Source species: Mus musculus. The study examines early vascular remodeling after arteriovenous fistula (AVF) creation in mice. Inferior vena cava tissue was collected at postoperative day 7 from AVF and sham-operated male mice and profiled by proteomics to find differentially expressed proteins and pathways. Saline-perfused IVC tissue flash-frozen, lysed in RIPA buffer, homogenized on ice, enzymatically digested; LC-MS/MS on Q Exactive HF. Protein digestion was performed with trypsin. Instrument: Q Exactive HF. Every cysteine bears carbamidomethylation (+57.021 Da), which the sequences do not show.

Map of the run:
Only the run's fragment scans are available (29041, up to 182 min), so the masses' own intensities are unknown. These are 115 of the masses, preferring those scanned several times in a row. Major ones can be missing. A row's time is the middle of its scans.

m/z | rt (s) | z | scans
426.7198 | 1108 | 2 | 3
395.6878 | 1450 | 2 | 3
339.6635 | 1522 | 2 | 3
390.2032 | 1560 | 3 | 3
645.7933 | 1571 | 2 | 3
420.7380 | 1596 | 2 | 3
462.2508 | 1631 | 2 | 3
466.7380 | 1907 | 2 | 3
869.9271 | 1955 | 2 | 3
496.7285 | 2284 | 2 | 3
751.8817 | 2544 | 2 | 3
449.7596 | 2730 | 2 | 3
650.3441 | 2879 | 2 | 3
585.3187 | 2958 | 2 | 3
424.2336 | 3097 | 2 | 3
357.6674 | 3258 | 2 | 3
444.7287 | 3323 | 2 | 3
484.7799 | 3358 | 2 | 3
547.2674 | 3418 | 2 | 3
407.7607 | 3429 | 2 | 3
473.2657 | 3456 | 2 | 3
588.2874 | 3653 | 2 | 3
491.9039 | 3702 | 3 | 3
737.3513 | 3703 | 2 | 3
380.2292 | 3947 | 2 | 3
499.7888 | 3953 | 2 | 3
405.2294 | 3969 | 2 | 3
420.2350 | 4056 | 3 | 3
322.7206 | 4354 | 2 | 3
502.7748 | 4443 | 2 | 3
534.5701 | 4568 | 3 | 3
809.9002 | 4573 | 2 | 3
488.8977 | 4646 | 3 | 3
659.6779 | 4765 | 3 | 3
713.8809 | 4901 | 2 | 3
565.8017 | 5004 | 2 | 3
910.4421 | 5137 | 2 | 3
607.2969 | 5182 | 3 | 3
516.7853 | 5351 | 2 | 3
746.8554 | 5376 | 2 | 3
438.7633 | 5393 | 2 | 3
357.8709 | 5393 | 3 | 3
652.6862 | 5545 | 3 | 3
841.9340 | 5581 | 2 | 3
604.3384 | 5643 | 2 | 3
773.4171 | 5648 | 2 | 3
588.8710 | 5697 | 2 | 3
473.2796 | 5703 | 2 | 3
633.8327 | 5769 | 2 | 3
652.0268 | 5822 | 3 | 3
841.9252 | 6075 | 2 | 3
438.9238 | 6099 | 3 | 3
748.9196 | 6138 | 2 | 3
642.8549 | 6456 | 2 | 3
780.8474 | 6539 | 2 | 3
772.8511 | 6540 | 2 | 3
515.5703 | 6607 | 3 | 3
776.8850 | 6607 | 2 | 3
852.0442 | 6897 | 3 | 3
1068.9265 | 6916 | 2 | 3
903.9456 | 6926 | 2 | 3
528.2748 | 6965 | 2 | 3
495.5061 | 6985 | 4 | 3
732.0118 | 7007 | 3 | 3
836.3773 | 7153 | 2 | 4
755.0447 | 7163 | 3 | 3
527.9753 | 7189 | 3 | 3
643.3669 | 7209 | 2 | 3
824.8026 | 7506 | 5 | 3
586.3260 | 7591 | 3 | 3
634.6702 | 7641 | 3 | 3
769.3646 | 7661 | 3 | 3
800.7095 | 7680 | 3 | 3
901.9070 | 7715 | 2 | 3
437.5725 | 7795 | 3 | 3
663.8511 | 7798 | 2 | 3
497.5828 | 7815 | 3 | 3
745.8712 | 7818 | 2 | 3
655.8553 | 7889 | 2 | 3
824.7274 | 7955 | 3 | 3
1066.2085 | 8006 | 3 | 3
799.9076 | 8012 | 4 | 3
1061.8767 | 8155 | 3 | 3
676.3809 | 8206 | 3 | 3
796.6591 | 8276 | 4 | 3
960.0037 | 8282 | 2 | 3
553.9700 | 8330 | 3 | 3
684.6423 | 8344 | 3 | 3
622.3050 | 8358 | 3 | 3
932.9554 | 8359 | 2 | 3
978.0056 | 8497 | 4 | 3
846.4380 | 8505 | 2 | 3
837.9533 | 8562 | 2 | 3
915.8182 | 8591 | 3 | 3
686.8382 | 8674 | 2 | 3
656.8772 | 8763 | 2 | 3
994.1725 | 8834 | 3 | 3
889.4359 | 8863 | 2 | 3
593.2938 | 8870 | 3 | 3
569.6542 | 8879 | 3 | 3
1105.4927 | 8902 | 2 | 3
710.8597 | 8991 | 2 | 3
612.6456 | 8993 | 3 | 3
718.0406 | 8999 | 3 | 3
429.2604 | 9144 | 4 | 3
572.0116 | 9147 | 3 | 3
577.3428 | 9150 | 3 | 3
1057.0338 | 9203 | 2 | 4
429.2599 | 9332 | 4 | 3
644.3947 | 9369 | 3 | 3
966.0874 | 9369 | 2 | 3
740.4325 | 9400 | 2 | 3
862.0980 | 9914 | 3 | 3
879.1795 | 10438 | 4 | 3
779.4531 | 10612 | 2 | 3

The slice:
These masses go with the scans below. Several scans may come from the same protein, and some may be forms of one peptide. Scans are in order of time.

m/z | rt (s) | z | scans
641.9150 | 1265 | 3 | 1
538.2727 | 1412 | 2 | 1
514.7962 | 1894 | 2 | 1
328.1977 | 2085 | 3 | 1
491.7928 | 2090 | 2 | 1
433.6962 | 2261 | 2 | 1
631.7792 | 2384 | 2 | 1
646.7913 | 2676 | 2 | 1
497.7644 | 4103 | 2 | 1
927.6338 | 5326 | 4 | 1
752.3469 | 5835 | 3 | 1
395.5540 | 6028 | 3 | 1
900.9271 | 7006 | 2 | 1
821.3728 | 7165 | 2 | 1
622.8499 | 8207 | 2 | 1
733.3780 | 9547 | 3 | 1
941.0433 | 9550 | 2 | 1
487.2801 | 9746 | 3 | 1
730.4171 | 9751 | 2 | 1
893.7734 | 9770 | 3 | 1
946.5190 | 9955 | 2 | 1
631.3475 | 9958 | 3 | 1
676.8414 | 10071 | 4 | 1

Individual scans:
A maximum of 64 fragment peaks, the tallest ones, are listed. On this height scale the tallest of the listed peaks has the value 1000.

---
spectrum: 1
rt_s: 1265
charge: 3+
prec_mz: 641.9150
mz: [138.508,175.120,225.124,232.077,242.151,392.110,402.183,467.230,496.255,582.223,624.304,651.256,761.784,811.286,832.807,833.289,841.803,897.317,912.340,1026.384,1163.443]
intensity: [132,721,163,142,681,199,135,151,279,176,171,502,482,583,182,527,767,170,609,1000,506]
Likeliest peptide: LQCACQHNTCGGSCDR (confidence 0.99)
From: Laminin subunit alpha-5 (Lama5, Q61001)
Fragment annotation: 175.120 y1 | 225.124 b2-NH3 | 232.077 int(CA) | 242.151 b2 | 392.110 int(CAC) | 402.183 b3 | 582.223 y10++ | 651.256 y6 | 761.784 y13++ | 811.286 y7 | 832.807 y14-H2O++ | 833.289 y14-NH3++ | 841.803 y14++ | 897.317 y15-NH3++ | 912.340 y8 | 1026.384 y9 | 1163.443 y10

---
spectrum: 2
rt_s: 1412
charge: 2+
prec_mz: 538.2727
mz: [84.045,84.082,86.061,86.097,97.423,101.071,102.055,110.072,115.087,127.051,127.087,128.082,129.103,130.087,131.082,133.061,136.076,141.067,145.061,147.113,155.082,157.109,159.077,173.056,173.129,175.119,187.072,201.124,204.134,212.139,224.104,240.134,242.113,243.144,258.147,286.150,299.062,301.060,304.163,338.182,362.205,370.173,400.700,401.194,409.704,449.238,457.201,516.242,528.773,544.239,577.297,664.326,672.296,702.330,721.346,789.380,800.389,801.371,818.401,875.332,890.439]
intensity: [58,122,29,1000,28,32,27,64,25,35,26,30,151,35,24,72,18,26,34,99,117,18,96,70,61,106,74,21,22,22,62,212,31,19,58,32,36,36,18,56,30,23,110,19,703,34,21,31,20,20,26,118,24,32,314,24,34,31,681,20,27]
Likeliest peptide: GSLPGSQSSQK (confidence 0.99)
From: Multimerin-1 (Mmrn1, B2RPV6)
Fragment annotation: 84.045 Imm-Q-NH3 | 84.082 Imm-K-NH3 | 86.097 Imm-L/I | 101.071 Imm-Q | 127.051 b2-H2O | 127.087 int(PG-CO) | 129.103 y1-H2O | 130.087 y1-NH3 | 145.061 b2 | 147.113 y1 | 155.082 int(PG) | 173.129 int(SL-CO) | 201.124 int(SL) | 224.104 int(PGS-H2O) | 240.134 b3-H2O | 242.113 int(PGS) | 258.147 b3 | 362.205 y3 | 370.173 int(PGSQ) | 400.700 y8-H2O++ | 401.194 y8-NH3++ | 409.704 y8++ | 449.238 y4 | 544.239 int(PGSQSS) | 577.297 y5 | 664.326 y6 | 721.346 y7 | 800.389 y8-H2O | 801.371 b9 | 818.401 y8

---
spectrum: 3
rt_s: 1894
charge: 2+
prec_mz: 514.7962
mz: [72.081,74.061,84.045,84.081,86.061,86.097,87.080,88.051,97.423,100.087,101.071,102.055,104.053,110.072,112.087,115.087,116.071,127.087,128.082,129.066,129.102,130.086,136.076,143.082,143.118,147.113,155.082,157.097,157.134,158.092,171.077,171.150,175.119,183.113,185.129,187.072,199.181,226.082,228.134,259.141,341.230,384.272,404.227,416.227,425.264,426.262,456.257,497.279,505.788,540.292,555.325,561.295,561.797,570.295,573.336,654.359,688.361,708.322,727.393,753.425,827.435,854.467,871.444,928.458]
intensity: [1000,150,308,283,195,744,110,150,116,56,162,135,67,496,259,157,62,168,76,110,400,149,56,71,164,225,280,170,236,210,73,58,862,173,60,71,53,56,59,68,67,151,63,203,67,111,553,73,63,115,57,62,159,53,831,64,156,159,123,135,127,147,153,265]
Likeliest peptide: ALRDPTVTR (confidence 0.99)
From: Laminin subunit alpha-5 (Lama5, Q61001)
Fragment annotation: 72.081 Imm-V | 74.061 Imm-T | 86.097 Imm-L/I | 112.087 Imm-R-NH3 | 157.134 a2 | 158.092 y1-NH3 | 175.119 y1 | 185.129 b2 | 259.141 y2-NH3 | 341.230 b3 | 456.257 b4 | 505.788 parent-H2O++ | 555.325 y5-H2O | 573.336 y5 | 654.359 b6 | 688.361 y6 | 753.425 b7 | 827.435 y7-NH3 | 854.467 b8

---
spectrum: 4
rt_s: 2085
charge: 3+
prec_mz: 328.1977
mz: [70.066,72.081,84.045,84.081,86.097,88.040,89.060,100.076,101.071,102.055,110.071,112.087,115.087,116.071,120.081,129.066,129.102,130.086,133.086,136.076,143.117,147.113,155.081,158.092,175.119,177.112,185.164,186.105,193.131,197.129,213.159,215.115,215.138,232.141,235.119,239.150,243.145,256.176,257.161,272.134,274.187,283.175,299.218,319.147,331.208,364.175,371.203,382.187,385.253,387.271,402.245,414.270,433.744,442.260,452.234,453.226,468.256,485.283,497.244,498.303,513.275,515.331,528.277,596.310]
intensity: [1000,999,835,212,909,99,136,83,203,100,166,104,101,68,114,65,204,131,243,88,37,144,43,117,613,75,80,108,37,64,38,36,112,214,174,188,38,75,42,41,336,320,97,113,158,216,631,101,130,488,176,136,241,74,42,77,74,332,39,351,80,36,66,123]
Likeliest peptide: VRDPQLVR (confidence 0.99)
From: RAS guanyl-releasing protein 2 (Rasgrp2, Q9QUG9)
Fragment annotation: 70.066 Imm-P | 72.081 Imm-V | 84.045 Imm-Q-NH3 | 86.097 Imm-L/I | 88.040 Imm-D | 101.071 Imm-Q | 112.087 Imm-R-NH3 | 120.081 b2-NH3++ | 158.092 y1-NH3 | 175.119 y1 | 185.164 int(LV-CO) | 186.105 b3++ | 213.159 int(LV) | 239.150 b2-NH3 | 256.176 b2 | 257.161 y2-NH3 | 272.134 int(RD) | 274.187 y2 | 371.203 b3 | 387.271 y3 | 433.744 y7-NH3++ | 442.260 y7++ | 468.256 b4 | 497.244 int(RDPQ) | 498.303 y4-NH3 | 515.331 y4 | 596.310 b5

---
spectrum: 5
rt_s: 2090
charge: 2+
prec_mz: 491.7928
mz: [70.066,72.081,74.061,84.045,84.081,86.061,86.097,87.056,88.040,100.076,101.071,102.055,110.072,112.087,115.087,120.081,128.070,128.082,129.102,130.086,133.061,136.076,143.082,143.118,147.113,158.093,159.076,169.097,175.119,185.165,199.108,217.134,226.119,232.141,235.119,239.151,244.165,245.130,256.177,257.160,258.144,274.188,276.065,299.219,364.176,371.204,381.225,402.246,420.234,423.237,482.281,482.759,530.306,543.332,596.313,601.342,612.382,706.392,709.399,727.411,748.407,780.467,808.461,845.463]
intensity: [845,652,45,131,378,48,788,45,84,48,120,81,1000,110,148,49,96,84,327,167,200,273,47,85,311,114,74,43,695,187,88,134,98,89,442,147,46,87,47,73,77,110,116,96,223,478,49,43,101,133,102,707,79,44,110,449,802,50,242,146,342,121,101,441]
The same neutral mass as scan 4, in a different charge state and at about the same time. Shared peaks include scan 4's b2, b3, b5, y1 and y2.
Likeliest peptide: VRDPQLVR (confidence 0.99)
From: RAS guanyl-releasing protein 2 (Rasgrp2, Q9QUG9)
Fragment annotation: 70.066 Imm-P | 72.081 Imm-V | 84.045 Imm-Q-NH3 | 86.097 Imm-L/I | 88.040 Imm-D | 101.071 Imm-Q | 112.087 Imm-R-NH3 | 158.093 y1-NH3 | 175.119 y1 | 226.119 b4-NH3++ | 239.151 b2-NH3 | 256.177 b2 | 257.160 y2-NH3 | 274.188 y2 | 371.204 b3 | 596.313 b5 | 612.382 y5 | 709.399 b6 | 727.411 y6 | 780.467 a7 | 808.461 b7

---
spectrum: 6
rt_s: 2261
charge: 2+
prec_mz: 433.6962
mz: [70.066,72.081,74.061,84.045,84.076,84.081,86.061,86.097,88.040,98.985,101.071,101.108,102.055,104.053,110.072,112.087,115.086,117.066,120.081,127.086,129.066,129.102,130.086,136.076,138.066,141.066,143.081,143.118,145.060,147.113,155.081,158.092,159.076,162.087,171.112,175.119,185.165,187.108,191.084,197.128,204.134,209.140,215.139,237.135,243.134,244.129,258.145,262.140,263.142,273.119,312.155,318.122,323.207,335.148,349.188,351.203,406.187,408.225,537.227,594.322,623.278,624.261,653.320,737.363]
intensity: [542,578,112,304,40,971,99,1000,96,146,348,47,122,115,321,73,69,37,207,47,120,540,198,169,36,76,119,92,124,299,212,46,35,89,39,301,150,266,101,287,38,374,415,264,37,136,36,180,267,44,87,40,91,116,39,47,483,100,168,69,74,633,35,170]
Likeliest peptide: ELSMACR (confidence 0.98)
From: Multimerin-1 (Mmrn1, B2RPV6)
Fragment annotation: 84.045 Imm-E-H2O | 86.097 Imm-L/I | 102.055 a1 | 104.053 Imm-M | 112.087 Imm-R-NH3 | 158.092 y1-NH3 | 175.119 y1 | 215.139 a2 | 243.134 b2 | 312.155 b3-H2O | 318.122 y2-NH3 | 335.148 y2 | 406.187 y3 | 537.227 y4 | 624.261 y5

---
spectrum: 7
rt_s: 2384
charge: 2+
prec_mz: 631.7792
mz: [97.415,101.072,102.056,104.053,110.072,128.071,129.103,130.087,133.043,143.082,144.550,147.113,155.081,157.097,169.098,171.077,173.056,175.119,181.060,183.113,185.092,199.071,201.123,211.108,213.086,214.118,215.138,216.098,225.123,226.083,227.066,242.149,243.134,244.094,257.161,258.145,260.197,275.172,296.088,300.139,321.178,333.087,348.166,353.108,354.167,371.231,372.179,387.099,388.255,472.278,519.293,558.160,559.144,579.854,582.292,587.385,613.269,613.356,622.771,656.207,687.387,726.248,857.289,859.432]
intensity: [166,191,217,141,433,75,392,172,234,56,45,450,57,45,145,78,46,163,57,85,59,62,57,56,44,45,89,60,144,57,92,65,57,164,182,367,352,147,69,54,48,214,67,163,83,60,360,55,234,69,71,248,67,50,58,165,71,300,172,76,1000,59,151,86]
Likeliest peptide: QDCGDPAMIQK (confidence 0.99)
From: Multimerin-1 (Mmrn1, B2RPV6)
Fragment annotation: 101.072 a1 | 104.053 Imm-M | 129.103 y1-H2O | 130.087 y1-NH3 | 133.043 Imm-C(cam) | 147.113 y1 | 169.098 int(PA) | 173.056 int(GD) | 185.092 int(DP-CO) | 213.086 int(DP) | 216.098 a2 | 226.083 b2-H2O | 227.066 b2-NH3 | 242.149 int(IQ) | 244.094 b2 | 257.161 y2-H2O | 258.145 y2-NH3 | 275.172 y2 | 300.139 int(PAM) | 333.087 int(DCG) | 371.231 y3-NH3 | 387.099 b3-NH3 | 388.255 y3 | 519.293 y4 | 558.160 b5-H2O | 559.144 b5-NH3 | 622.771 parent-H2O++ | 656.207 b6-NH3 | 687.387 y6 | 726.248 b7-H2O | 857.289 b8-H2O | 859.432 y8

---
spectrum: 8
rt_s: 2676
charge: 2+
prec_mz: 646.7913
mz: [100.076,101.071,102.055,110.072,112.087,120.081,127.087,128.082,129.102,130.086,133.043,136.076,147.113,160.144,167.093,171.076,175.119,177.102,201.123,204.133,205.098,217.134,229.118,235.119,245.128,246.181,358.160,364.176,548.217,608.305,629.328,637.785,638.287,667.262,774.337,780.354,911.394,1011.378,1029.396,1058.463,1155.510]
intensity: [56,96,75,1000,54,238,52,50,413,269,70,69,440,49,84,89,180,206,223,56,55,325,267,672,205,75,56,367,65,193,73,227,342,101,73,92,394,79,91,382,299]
Likeliest peptide: HPFMGDTCTVK (confidence 0.99)
From: Multimerin-1 (Mmrn1, B2RPV6)
Fragment annotation: 110.072 Imm-H | 120.081 Imm-F | 129.102 y1-H2O | 130.086 y1-NH3 | 133.043 Imm-C(cam) | 147.113 y1 | 201.123 int(TV) | 217.134 int(PF-CO) | 235.119 b2 | 245.128 int(PF) | 246.181 y2 | 364.176 b3-H2O | 548.217 int(PFMGD) | 608.305 y5 | 637.785 parent-H2O++ | 638.287 parent-H2O++ M+1 | 667.262 b6-H2O | 780.354 y7 | 911.394 y8 | 1029.396 b9-H2O | 1058.463 y9 | 1155.510 y10

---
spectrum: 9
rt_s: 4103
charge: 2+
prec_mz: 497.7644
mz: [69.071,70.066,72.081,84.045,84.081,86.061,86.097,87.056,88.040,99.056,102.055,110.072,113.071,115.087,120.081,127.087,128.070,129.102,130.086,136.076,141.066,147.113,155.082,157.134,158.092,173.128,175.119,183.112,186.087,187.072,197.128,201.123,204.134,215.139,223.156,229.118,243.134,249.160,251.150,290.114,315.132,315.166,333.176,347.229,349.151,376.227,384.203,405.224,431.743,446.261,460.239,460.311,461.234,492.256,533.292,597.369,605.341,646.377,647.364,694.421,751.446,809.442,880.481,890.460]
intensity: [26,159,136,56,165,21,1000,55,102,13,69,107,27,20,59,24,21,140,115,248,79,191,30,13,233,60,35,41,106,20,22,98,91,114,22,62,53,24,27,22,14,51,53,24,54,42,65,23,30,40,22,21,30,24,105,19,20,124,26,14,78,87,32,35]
Likeliest peptide: NAYLSLEGK (confidence 0.99)
From: Multimerin-1 (Mmrn1, B2RPV6)
Fragment annotation: 84.045 Imm-E-H2O | 84.081 Imm-K-NH3 | 86.097 Imm-L/I | 87.056 a1 | 102.055 Imm-E | 129.102 y1-H2O | 130.086 y1-NH3 | 136.076 Imm-Y | 147.113 y1 | 158.092 a2 | 173.128 int(LS-CO) | 183.112 int(LS-H2O) | 186.087 b2 | 187.072 int(EG) | 201.123 int(LS) | 204.134 y2 | 215.139 int(LE-CO) | 243.134 int(LE) | 315.166 y3-H2O | 333.176 y3 | 349.151 b3 | 405.224 y7++ | 446.261 y4 | 533.292 y5 | 646.377 y6 | 809.442 y7 | 880.481 y8

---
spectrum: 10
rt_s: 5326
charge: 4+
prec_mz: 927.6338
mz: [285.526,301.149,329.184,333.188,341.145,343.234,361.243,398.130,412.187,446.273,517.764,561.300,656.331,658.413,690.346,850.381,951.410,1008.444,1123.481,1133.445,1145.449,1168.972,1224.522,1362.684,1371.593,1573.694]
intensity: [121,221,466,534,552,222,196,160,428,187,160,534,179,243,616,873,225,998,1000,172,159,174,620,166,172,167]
Likeliest peptide: APDQPLDSPHVCRPCDCESDFTDGTCEDLTGR (confidence 0.90)
From: Laminin subunit alpha-5 (Lama5, Q61001)
Fragment annotation: 333.188 y3 | 341.145 int(PDQ) | 412.187 b4 | 446.273 y4 | 561.300 y5 | 690.346 y6 | 850.381 y7 | 951.410 y8 | 1008.444 y9 | 1123.481 y10 | 1168.972 b20++ | 1224.522 y11 | 1371.593 y12

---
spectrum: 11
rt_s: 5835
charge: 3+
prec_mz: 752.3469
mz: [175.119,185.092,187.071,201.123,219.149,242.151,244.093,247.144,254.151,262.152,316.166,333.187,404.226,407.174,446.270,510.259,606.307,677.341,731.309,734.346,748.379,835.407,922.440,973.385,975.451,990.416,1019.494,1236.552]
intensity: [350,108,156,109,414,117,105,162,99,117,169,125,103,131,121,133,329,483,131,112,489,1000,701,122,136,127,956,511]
Likeliest peptide: VFCVSSHGTFNPSSAACLASR (confidence 0.99)
From: Laminin subunit alpha-5 (Lama5, Q61001)
Fragment annotation: 175.119 y1 | 185.092 int(PS) | 219.149 a2 | 247.144 b2 | 262.152 y2 | 316.166 y3-NH3 | 333.187 y3 | 407.174 b3 | 446.270 y4 | 510.259 y10++ | 606.307 y5 | 677.341 y6 | 748.379 y7 | 835.407 y8 | 922.440 y9 | 975.451 b9 | 1019.494 y10 | 1236.552 b11

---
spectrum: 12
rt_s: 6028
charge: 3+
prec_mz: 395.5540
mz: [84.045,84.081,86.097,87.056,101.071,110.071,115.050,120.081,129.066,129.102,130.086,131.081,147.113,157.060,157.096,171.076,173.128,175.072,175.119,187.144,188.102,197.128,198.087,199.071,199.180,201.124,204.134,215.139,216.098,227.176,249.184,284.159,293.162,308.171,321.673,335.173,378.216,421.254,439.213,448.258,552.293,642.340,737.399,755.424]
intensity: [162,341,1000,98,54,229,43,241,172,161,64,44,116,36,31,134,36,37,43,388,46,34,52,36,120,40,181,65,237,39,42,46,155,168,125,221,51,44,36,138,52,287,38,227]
Likeliest peptide: TNTLLGHLMGK (confidence 0.99)
From: Laminin subunit alpha-5 (Lama5, Q61001)
Fragment annotation: 84.081 Imm-K-NH3 | 86.097 Imm-L/I | 87.056 Imm-N | 110.071 Imm-H | 129.102 y1-H2O | 130.086 y1-NH3 | 147.113 y1 | 187.144 int(TL-CO) | 188.102 a2 | 197.128 int(TL-H2O) | 198.087 b2-H2O | 199.071 b2-NH3 | 199.180 int(LL-CO) | 204.134 y2 | 215.139 int(TL) | 216.098 b2 | 227.176 int(LL) | 293.162 y5++ | 308.171 int(LGH) | 321.673 y6++ | 335.173 y3 | 378.216 y7++ | 421.254 int(LLGH) | 439.213 int(GHLM) | 448.258 y4 | 642.340 y6 | 737.399 b7 | 755.424 y7

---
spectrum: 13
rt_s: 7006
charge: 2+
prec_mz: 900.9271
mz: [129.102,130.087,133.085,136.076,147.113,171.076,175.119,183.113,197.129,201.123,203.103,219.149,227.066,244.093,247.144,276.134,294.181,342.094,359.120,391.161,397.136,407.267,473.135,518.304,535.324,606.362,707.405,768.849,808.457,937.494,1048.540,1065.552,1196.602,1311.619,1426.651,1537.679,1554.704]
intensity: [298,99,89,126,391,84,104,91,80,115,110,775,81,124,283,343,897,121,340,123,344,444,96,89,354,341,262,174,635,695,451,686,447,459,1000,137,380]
Likeliest peptide: VFQDDMQETTAQIFK (confidence 0.99)
From: Multimerin-1 (Mmrn1, B2RPV6)
Fragment annotation: 129.102 y1-H2O | 130.087 y1-NH3 | 147.113 y1 | 203.103 int(TT) | 219.149 a2 | 244.093 int(QD) | 247.144 b2 | 276.134 int(FQ) | 294.181 y2 | 359.120 int(QDD) | 391.161 int(FQD) | 407.267 y3 | 518.304 y4-NH3 | 535.324 y4 | 606.362 y5 | 707.405 y6 | 768.849 y13-H2O++ | 808.457 y7 | 937.494 y8 | 1048.540 y9-NH3 | 1065.552 y9 | 1196.602 y10 | 1311.619 y11 | 1426.651 y12 | 1537.679 y13-NH3 | 1554.704 y13

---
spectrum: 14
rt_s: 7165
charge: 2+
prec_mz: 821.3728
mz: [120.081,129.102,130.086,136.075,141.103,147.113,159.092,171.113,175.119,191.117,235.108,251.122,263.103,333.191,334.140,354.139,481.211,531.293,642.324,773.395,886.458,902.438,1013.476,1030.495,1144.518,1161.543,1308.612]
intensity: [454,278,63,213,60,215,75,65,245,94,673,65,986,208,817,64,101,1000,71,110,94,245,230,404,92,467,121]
Likeliest peptide: DFAFMQENQPTWK (confidence 0.99)
From: Multimerin-1 (Mmrn1, B2RPV6)
Fragment annotation: 120.081 Imm-F | 129.102 y1-H2O | 130.086 y1-NH3 | 147.113 y1 | 159.092 Imm-W | 235.108 a2 | 263.103 b2 | 333.191 y2 | 334.140 b3 | 481.211 b4 | 531.293 y4 | 642.324 y5-NH3 | 773.395 y6 | 902.438 y7 | 1013.476 y8-NH3 | 1030.495 y8 | 1144.518 y9-NH3 | 1161.543 y9 | 1308.612 y10

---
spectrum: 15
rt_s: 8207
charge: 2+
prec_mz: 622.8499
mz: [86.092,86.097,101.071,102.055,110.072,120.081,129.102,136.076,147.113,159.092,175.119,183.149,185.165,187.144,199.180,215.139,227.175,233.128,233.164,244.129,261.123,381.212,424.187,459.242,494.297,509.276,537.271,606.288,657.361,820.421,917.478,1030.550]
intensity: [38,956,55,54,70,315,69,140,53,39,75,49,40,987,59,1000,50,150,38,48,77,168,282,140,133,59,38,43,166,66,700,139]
Likeliest peptide: TLIPYYISFK (confidence 0.99)
From: Multimerin-1 (Mmrn1, B2RPV6)
Fragment annotation: 86.097 Imm-L/I | 120.081 Imm-F | 129.102 y1-H2O | 136.076 Imm-Y | 147.113 y1 | 187.144 a2 | 199.180 int(LI-CO) | 215.139 b2 | 227.175 int(LI) | 233.128 int(PY-CO) | 261.123 int(PY) | 381.212 y3 | 424.187 int(PYY) | 459.242 y7++ | 494.297 y4 | 537.271 int(IPYY) | 657.361 y5 | 820.421 y6 | 917.478 y7 | 1030.550 y8

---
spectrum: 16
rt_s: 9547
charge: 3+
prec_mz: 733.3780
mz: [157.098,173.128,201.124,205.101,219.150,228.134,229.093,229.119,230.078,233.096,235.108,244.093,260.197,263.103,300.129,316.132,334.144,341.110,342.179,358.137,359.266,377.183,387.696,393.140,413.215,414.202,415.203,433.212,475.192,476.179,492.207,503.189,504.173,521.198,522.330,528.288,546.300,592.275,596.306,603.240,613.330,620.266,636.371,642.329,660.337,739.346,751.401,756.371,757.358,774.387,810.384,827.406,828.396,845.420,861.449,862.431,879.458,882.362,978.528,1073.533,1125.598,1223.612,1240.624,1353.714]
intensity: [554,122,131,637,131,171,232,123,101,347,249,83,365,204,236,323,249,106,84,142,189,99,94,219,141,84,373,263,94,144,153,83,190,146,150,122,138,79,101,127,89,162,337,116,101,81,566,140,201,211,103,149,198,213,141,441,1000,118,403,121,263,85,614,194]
Likeliest peptide: TMTVINNAIDFVQDNYVLK (confidence 0.99)
From: Multimerin-1 (Mmrn1, B2RPV6)
Fragment annotation: 173.128 int(TV-CO) | 201.124 int(TV) | 205.101 a2 | 228.134 int(IN) | 229.093 int(NN) | 229.119 int(ID) | 230.078 int(DN) | 233.096 b2 | 235.108 int(DF-CO) | 244.093 int(QD) | 260.197 y2 | 263.103 int(DF) | 300.129 int(NNA) | 316.132 b3-H2O | 334.144 b3 | 342.179 int(INN) | 358.137 int(QDN) | 359.266 y3 | 377.183 int(NYV) | 393.140 int(DNY) | 413.215 int(INNA) | 414.202 int(NAID) | 415.203 b4-H2O | 433.212 b4 | 492.207 int(DNYV) | 521.198 int(QDNY) | 522.330 y4 | 528.288 b5-H2O | 546.300 b5 | 636.371 y5 | 642.329 b6-H2O | 660.337 b6 | 751.401 y6 | 756.371 b7-H2O | 757.358 b7-NH3 | 774.387 b7 | 827.406 b8-H2O | 828.396 b8-NH3 | 845.420 b8 | 861.449 y7-H2O | 862.431 y7-NH3 | 879.458 y7 | 978.528 y8 | 1073.533 b10 | 1125.598 y9 | 1240.624 y10 | 1353.714 y11

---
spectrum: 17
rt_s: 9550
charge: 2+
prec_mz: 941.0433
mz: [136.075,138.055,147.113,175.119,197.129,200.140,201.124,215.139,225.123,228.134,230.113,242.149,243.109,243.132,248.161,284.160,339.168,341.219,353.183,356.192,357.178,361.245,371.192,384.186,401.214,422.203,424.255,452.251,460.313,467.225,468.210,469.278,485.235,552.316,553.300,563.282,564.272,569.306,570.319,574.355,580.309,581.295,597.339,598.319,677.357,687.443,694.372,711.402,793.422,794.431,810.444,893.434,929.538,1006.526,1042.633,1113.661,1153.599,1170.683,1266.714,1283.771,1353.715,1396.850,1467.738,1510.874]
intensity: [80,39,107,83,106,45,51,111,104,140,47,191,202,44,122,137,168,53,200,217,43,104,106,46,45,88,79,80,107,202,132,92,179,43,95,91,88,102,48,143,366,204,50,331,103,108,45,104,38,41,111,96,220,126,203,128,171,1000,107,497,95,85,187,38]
Likeliest peptide: ELQNLIGAINQLNVLTK (confidence 0.99)
From: Multimerin-1 (Mmrn1, B2RPV6)
Fragment annotation: 147.113 y1 | 200.140 int(NL-CO) | 215.139 a2 | 225.123 b2-H2O | 228.134 int(NL) | 242.149 int(LQ) | 243.109 int(QN) | 243.132 b2 | 248.161 y2 | 341.219 int(NLI) | 353.183 b3-H2O | 356.192 int(LQN) | 361.245 y3 | 371.192 b3 | 460.313 y4 | 467.225 b4-H2O | 468.210 b4-NH3 | 469.278 int(LQNL) | 485.235 b4 | 574.355 y5 | 580.309 b5-H2O | 581.295 b5-NH3 | 598.319 b5 | 687.443 y6 | 694.372 b6-NH3 | 711.402 b6 | 929.538 y8 | 1042.633 y9 | 1113.661 y10 | 1170.683 y11 | 1283.771 y12 | 1396.850 y13

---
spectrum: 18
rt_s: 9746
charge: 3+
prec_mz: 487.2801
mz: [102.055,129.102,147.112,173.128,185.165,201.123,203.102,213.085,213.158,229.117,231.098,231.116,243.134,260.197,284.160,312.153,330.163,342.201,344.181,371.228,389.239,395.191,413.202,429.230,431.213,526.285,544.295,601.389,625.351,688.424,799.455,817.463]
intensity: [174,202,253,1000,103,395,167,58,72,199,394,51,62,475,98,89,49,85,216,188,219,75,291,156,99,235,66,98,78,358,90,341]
Likeliest peptide: SLTELVESIVEIK (confidence 0.99)
From: Multimerin-1 (Mmrn1, B2RPV6)
Fragment annotation: 102.055 Imm-E | 129.102 y1-H2O | 147.112 y1 | 173.128 a2 | 185.165 int(LV-CO) | 201.123 b2 | 203.102 int(TE-CO) | 213.085 int(TE-H2O) | 213.158 int(LV) | 229.117 int(VE) | 231.098 int(TE) | 243.134 int(EL) | 260.197 y2 | 284.160 b3-H2O | 312.153 int(ESI-H2O) | 330.163 int(ESI) | 342.201 int(ELV) | 344.181 int(LTE) | 371.228 y3-H2O | 389.239 y3 | 413.202 b4-H2O | 429.230 int(LVES) | 431.213 b4 | 526.285 b5-H2O | 544.295 b5 | 601.389 y5 | 625.351 b6-H2O | 688.424 y6 | 799.455 y7-H2O | 817.463 y7

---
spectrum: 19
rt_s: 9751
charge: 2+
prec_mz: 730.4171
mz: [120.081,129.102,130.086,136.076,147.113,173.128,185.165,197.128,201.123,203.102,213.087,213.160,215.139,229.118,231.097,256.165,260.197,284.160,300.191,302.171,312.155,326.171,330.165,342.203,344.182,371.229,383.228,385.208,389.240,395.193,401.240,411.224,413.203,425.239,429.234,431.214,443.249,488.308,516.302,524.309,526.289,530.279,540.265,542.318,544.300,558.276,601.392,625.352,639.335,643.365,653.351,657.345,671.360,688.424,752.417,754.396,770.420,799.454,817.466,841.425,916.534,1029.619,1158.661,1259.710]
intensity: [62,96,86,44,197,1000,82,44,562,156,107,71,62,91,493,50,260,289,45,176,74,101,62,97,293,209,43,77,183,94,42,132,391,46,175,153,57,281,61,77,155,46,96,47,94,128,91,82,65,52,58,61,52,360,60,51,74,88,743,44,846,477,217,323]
The same neutral mass as scan 18, at another charge and at about the same time. The peaks in common include scan 18's b4, b5, y1, y2, y3, y5, y6 and y7.
Likeliest peptide: SLTELVESIVEIK (confidence 0.99)
From: Multimerin-1 (Mmrn1, B2RPV6)
Fragment annotation: 129.102 y1-H2O | 130.086 y1-NH3 | 147.113 y1 | 173.128 a2 | 185.165 int(LV-CO) | 197.128 int(LT-H2O) | 201.123 b2 | 203.102 int(TE-CO) | 213.087 int(TE-H2O) | 213.160 int(LV) | 215.139 int(LT) | 229.118 int(VE) | 231.097 int(TE) | 260.197 y2 | 284.160 b3-H2O | 300.191 int(SIV) | 302.171 b3 | 312.155 int(ESI-H2O) | 326.171 int(LTE-H2O) | 330.165 int(ESI) | 342.203 int(ELV) | 344.182 int(LTE) | 371.229 y3-H2O | 389.240 y3 | 413.203 b4-H2O | 429.234 int(LVES) | 431.214 b4 | 443.249 int(TELV) | 488.308 y4 | 516.302 a5 | 526.289 b5-H2O | 544.300 b5 | 601.392 y5 | 625.352 b6-H2O | 643.365 b6 | 688.424 y6 | 754.396 b7-H2O | 799.454 y7-H2O | 817.466 y7 | 841.425 b8-H2O | 916.534 y8 | 1029.619 y9 | 1158.661 y10 | 1259.710 y11

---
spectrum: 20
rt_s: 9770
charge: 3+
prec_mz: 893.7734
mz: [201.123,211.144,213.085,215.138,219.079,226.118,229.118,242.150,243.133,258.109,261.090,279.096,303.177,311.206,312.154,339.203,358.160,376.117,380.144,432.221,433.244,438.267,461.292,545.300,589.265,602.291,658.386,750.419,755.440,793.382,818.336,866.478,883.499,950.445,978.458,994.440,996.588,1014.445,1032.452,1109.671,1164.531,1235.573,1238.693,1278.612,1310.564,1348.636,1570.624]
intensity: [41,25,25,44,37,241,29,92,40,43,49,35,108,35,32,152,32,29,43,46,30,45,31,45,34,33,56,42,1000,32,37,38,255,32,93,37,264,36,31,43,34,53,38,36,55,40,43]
Likeliest peptide: MSEQLNDLTYDMEILQPLLEQR (confidence 0.99)
From: Multimerin-1 (Mmrn1, B2RPV6)
Fragment annotation: 201.123 int(DL-CO) | 211.144 int(PL) | 215.138 int(LT) | 219.079 b2 | 226.118 int(QP) | 229.118 int(DL) | 242.150 int(QL) | 243.133 int(EI) | 258.109 int(EQ) | 261.090 int(ME) | 279.096 int(YD) | 303.177 y2 | 339.203 int(LQP) | 376.117 int(DME) | 380.144 int(TYD) | 432.221 y3 | 433.244 y7-H2O++ | 545.300 y4 | 589.265 b5 | 658.386 y5 | 755.440 y6 | 818.336 b7 | 866.478 y7-NH3 | 883.499 y7 | 996.588 y8 | 1014.445 b9-H2O | 1032.452 b9 | 1109.671 y9 | 1238.693 y10 | 1310.564 b11 | 1570.624 b13

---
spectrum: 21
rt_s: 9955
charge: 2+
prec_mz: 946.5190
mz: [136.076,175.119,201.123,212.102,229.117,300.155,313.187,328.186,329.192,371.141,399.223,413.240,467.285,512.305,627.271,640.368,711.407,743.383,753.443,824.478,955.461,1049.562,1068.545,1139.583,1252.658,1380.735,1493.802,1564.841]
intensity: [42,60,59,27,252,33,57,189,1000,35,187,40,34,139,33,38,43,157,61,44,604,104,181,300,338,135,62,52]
Likeliest peptide: DLVALQLALPDWLDPGR (confidence 0.99)
From: RAS guanyl-releasing protein 2 (Rasgrp2, Q9QUG9)
Fragment annotation: 175.119 y1 | 201.123 a2 | 229.117 b2 | 313.187 int(ALQ) | 328.186 b3 | 329.192 y3 | 399.223 b4 | 512.305 b5 | 627.271 int(PDWLD) | 640.368 b6 | 743.383 y6 | 753.443 b7 | 824.478 b8 | 955.461 y8 | 1068.545 y9 | 1139.583 y10 | 1252.658 y11 | 1380.735 y12 | 1493.802 y13 | 1564.841 y14

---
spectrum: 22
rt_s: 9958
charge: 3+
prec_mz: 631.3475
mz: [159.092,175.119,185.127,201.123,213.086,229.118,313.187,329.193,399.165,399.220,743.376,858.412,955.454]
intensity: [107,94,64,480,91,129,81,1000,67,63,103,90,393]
Same neutral mass as scan 21, in a different charge state and at about the same time. Recurring here: that scan's b2, b4, y1, y3, y6 and y8.
Likeliest peptide: DLVALQLALPDWLDPGR (confidence 0.90)
From: RAS guanyl-releasing protein 2 (Rasgrp2, Q9QUG9)
Fragment annotation: 159.092 Imm-W | 175.119 y1 | 185.127 int(AL) | 201.123 a2 | 213.086 int(PD) | 229.118 b2 | 313.187 int(ALQ) | 329.193 y3 | 399.165 int(PDW) | 399.220 b4 | 743.376 y6 | 858.412 y7 | 955.454 y8

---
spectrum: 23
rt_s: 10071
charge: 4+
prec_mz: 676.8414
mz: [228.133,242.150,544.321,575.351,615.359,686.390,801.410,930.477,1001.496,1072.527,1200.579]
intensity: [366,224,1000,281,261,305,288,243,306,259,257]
Likeliest peptide: AVEASNAYSSILQAVQAAEDAAGQALR (confidence 0.90)
From: Laminin subunit alpha-5 (Lama5, Q61001)
Fragment annotation: 228.133 int(VQ) | 242.150 int(LQ) | 544.321 y5 | 615.359 y6 | 686.390 y7 | 801.410 y8 | 930.477 y9 | 1001.496 y10 | 1072.527 y11 | 1200.579 y12

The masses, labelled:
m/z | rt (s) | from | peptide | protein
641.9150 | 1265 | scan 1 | LQCACQHNTCGGSCDR | Lama5
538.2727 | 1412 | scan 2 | GSLPGSQSSQK | Mmrn1
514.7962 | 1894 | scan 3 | ALRDPTVTR | Lama5
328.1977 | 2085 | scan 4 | VRDPQLVR | Rasgrp2
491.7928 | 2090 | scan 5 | VRDPQLVR | Rasgrp2
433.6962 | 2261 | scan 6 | ELSMACR | Mmrn1
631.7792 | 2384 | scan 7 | QDCGDPAMIQK | Mmrn1
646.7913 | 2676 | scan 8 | HPFMGDTCTVK | Mmrn1
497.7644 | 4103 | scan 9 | NAYLSLEGK | Mmrn1
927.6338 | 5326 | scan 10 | APDQPLDSPHVCRPCDCESDFTDGTCEDLTGR | Lama5
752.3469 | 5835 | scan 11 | VFCVSSHGTFNPSSAACLASR | Lama5
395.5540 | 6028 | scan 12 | TNTLLGHLMGK | Lama5
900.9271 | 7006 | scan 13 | VFQDDMQETTAQIFK | Mmrn1
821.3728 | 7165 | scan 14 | DFAFMQENQPTWK | Mmrn1
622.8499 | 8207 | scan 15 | TLIPYYISFK | Mmrn1
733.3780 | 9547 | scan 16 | TMTVINNAIDFVQDNYVLK | Mmrn1
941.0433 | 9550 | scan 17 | ELQNLIGAINQLNVLTK | Mmrn1
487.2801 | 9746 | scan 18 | SLTELVESIVEIK | Mmrn1
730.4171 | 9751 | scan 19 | SLTELVESIVEIK | Mmrn1
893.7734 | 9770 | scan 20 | MSEQLNDLTYDMEILQPLLEQR | Mmrn1
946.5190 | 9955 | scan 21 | DLVALQLALPDWLDPGR | Rasgrp2
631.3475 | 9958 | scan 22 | DLVALQLALPDWLDPGR | Rasgrp2
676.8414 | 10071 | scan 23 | AVEASNAYSSILQAVQAAEDAAGQALR | Lama5

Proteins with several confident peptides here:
- Scans 1, 3, 10, 11, 12 and 23: 6 peptides of Laminin subunit alpha-5 (Lama5, Q61001). These scans cover residues 271-290, 325-340, 420-451, 1209-1229 and 2520-2546 of its 3718 residues.
- Scans 2, 6, 7, 8, 9, 13, 14, 15, 16, 17, 18, 19 and 20: 12 peptides of Multimerin-1 (Mmrn1, B2RPV6). These scans cover residues 297-307, 338-346, 381-395, 426-438, 619-640, 660-676, 714-732, 854-863, 908-914, 933-956 and 1051-1061 of its 1210 residues.
- Scans 4, 5, 21 and 22: 2 peptides of RAS guanyl-releasing protein 2 (Rasgrp2, Q9QUG9). These scans cover residues 30-37 and 310-326 of its 608 residues.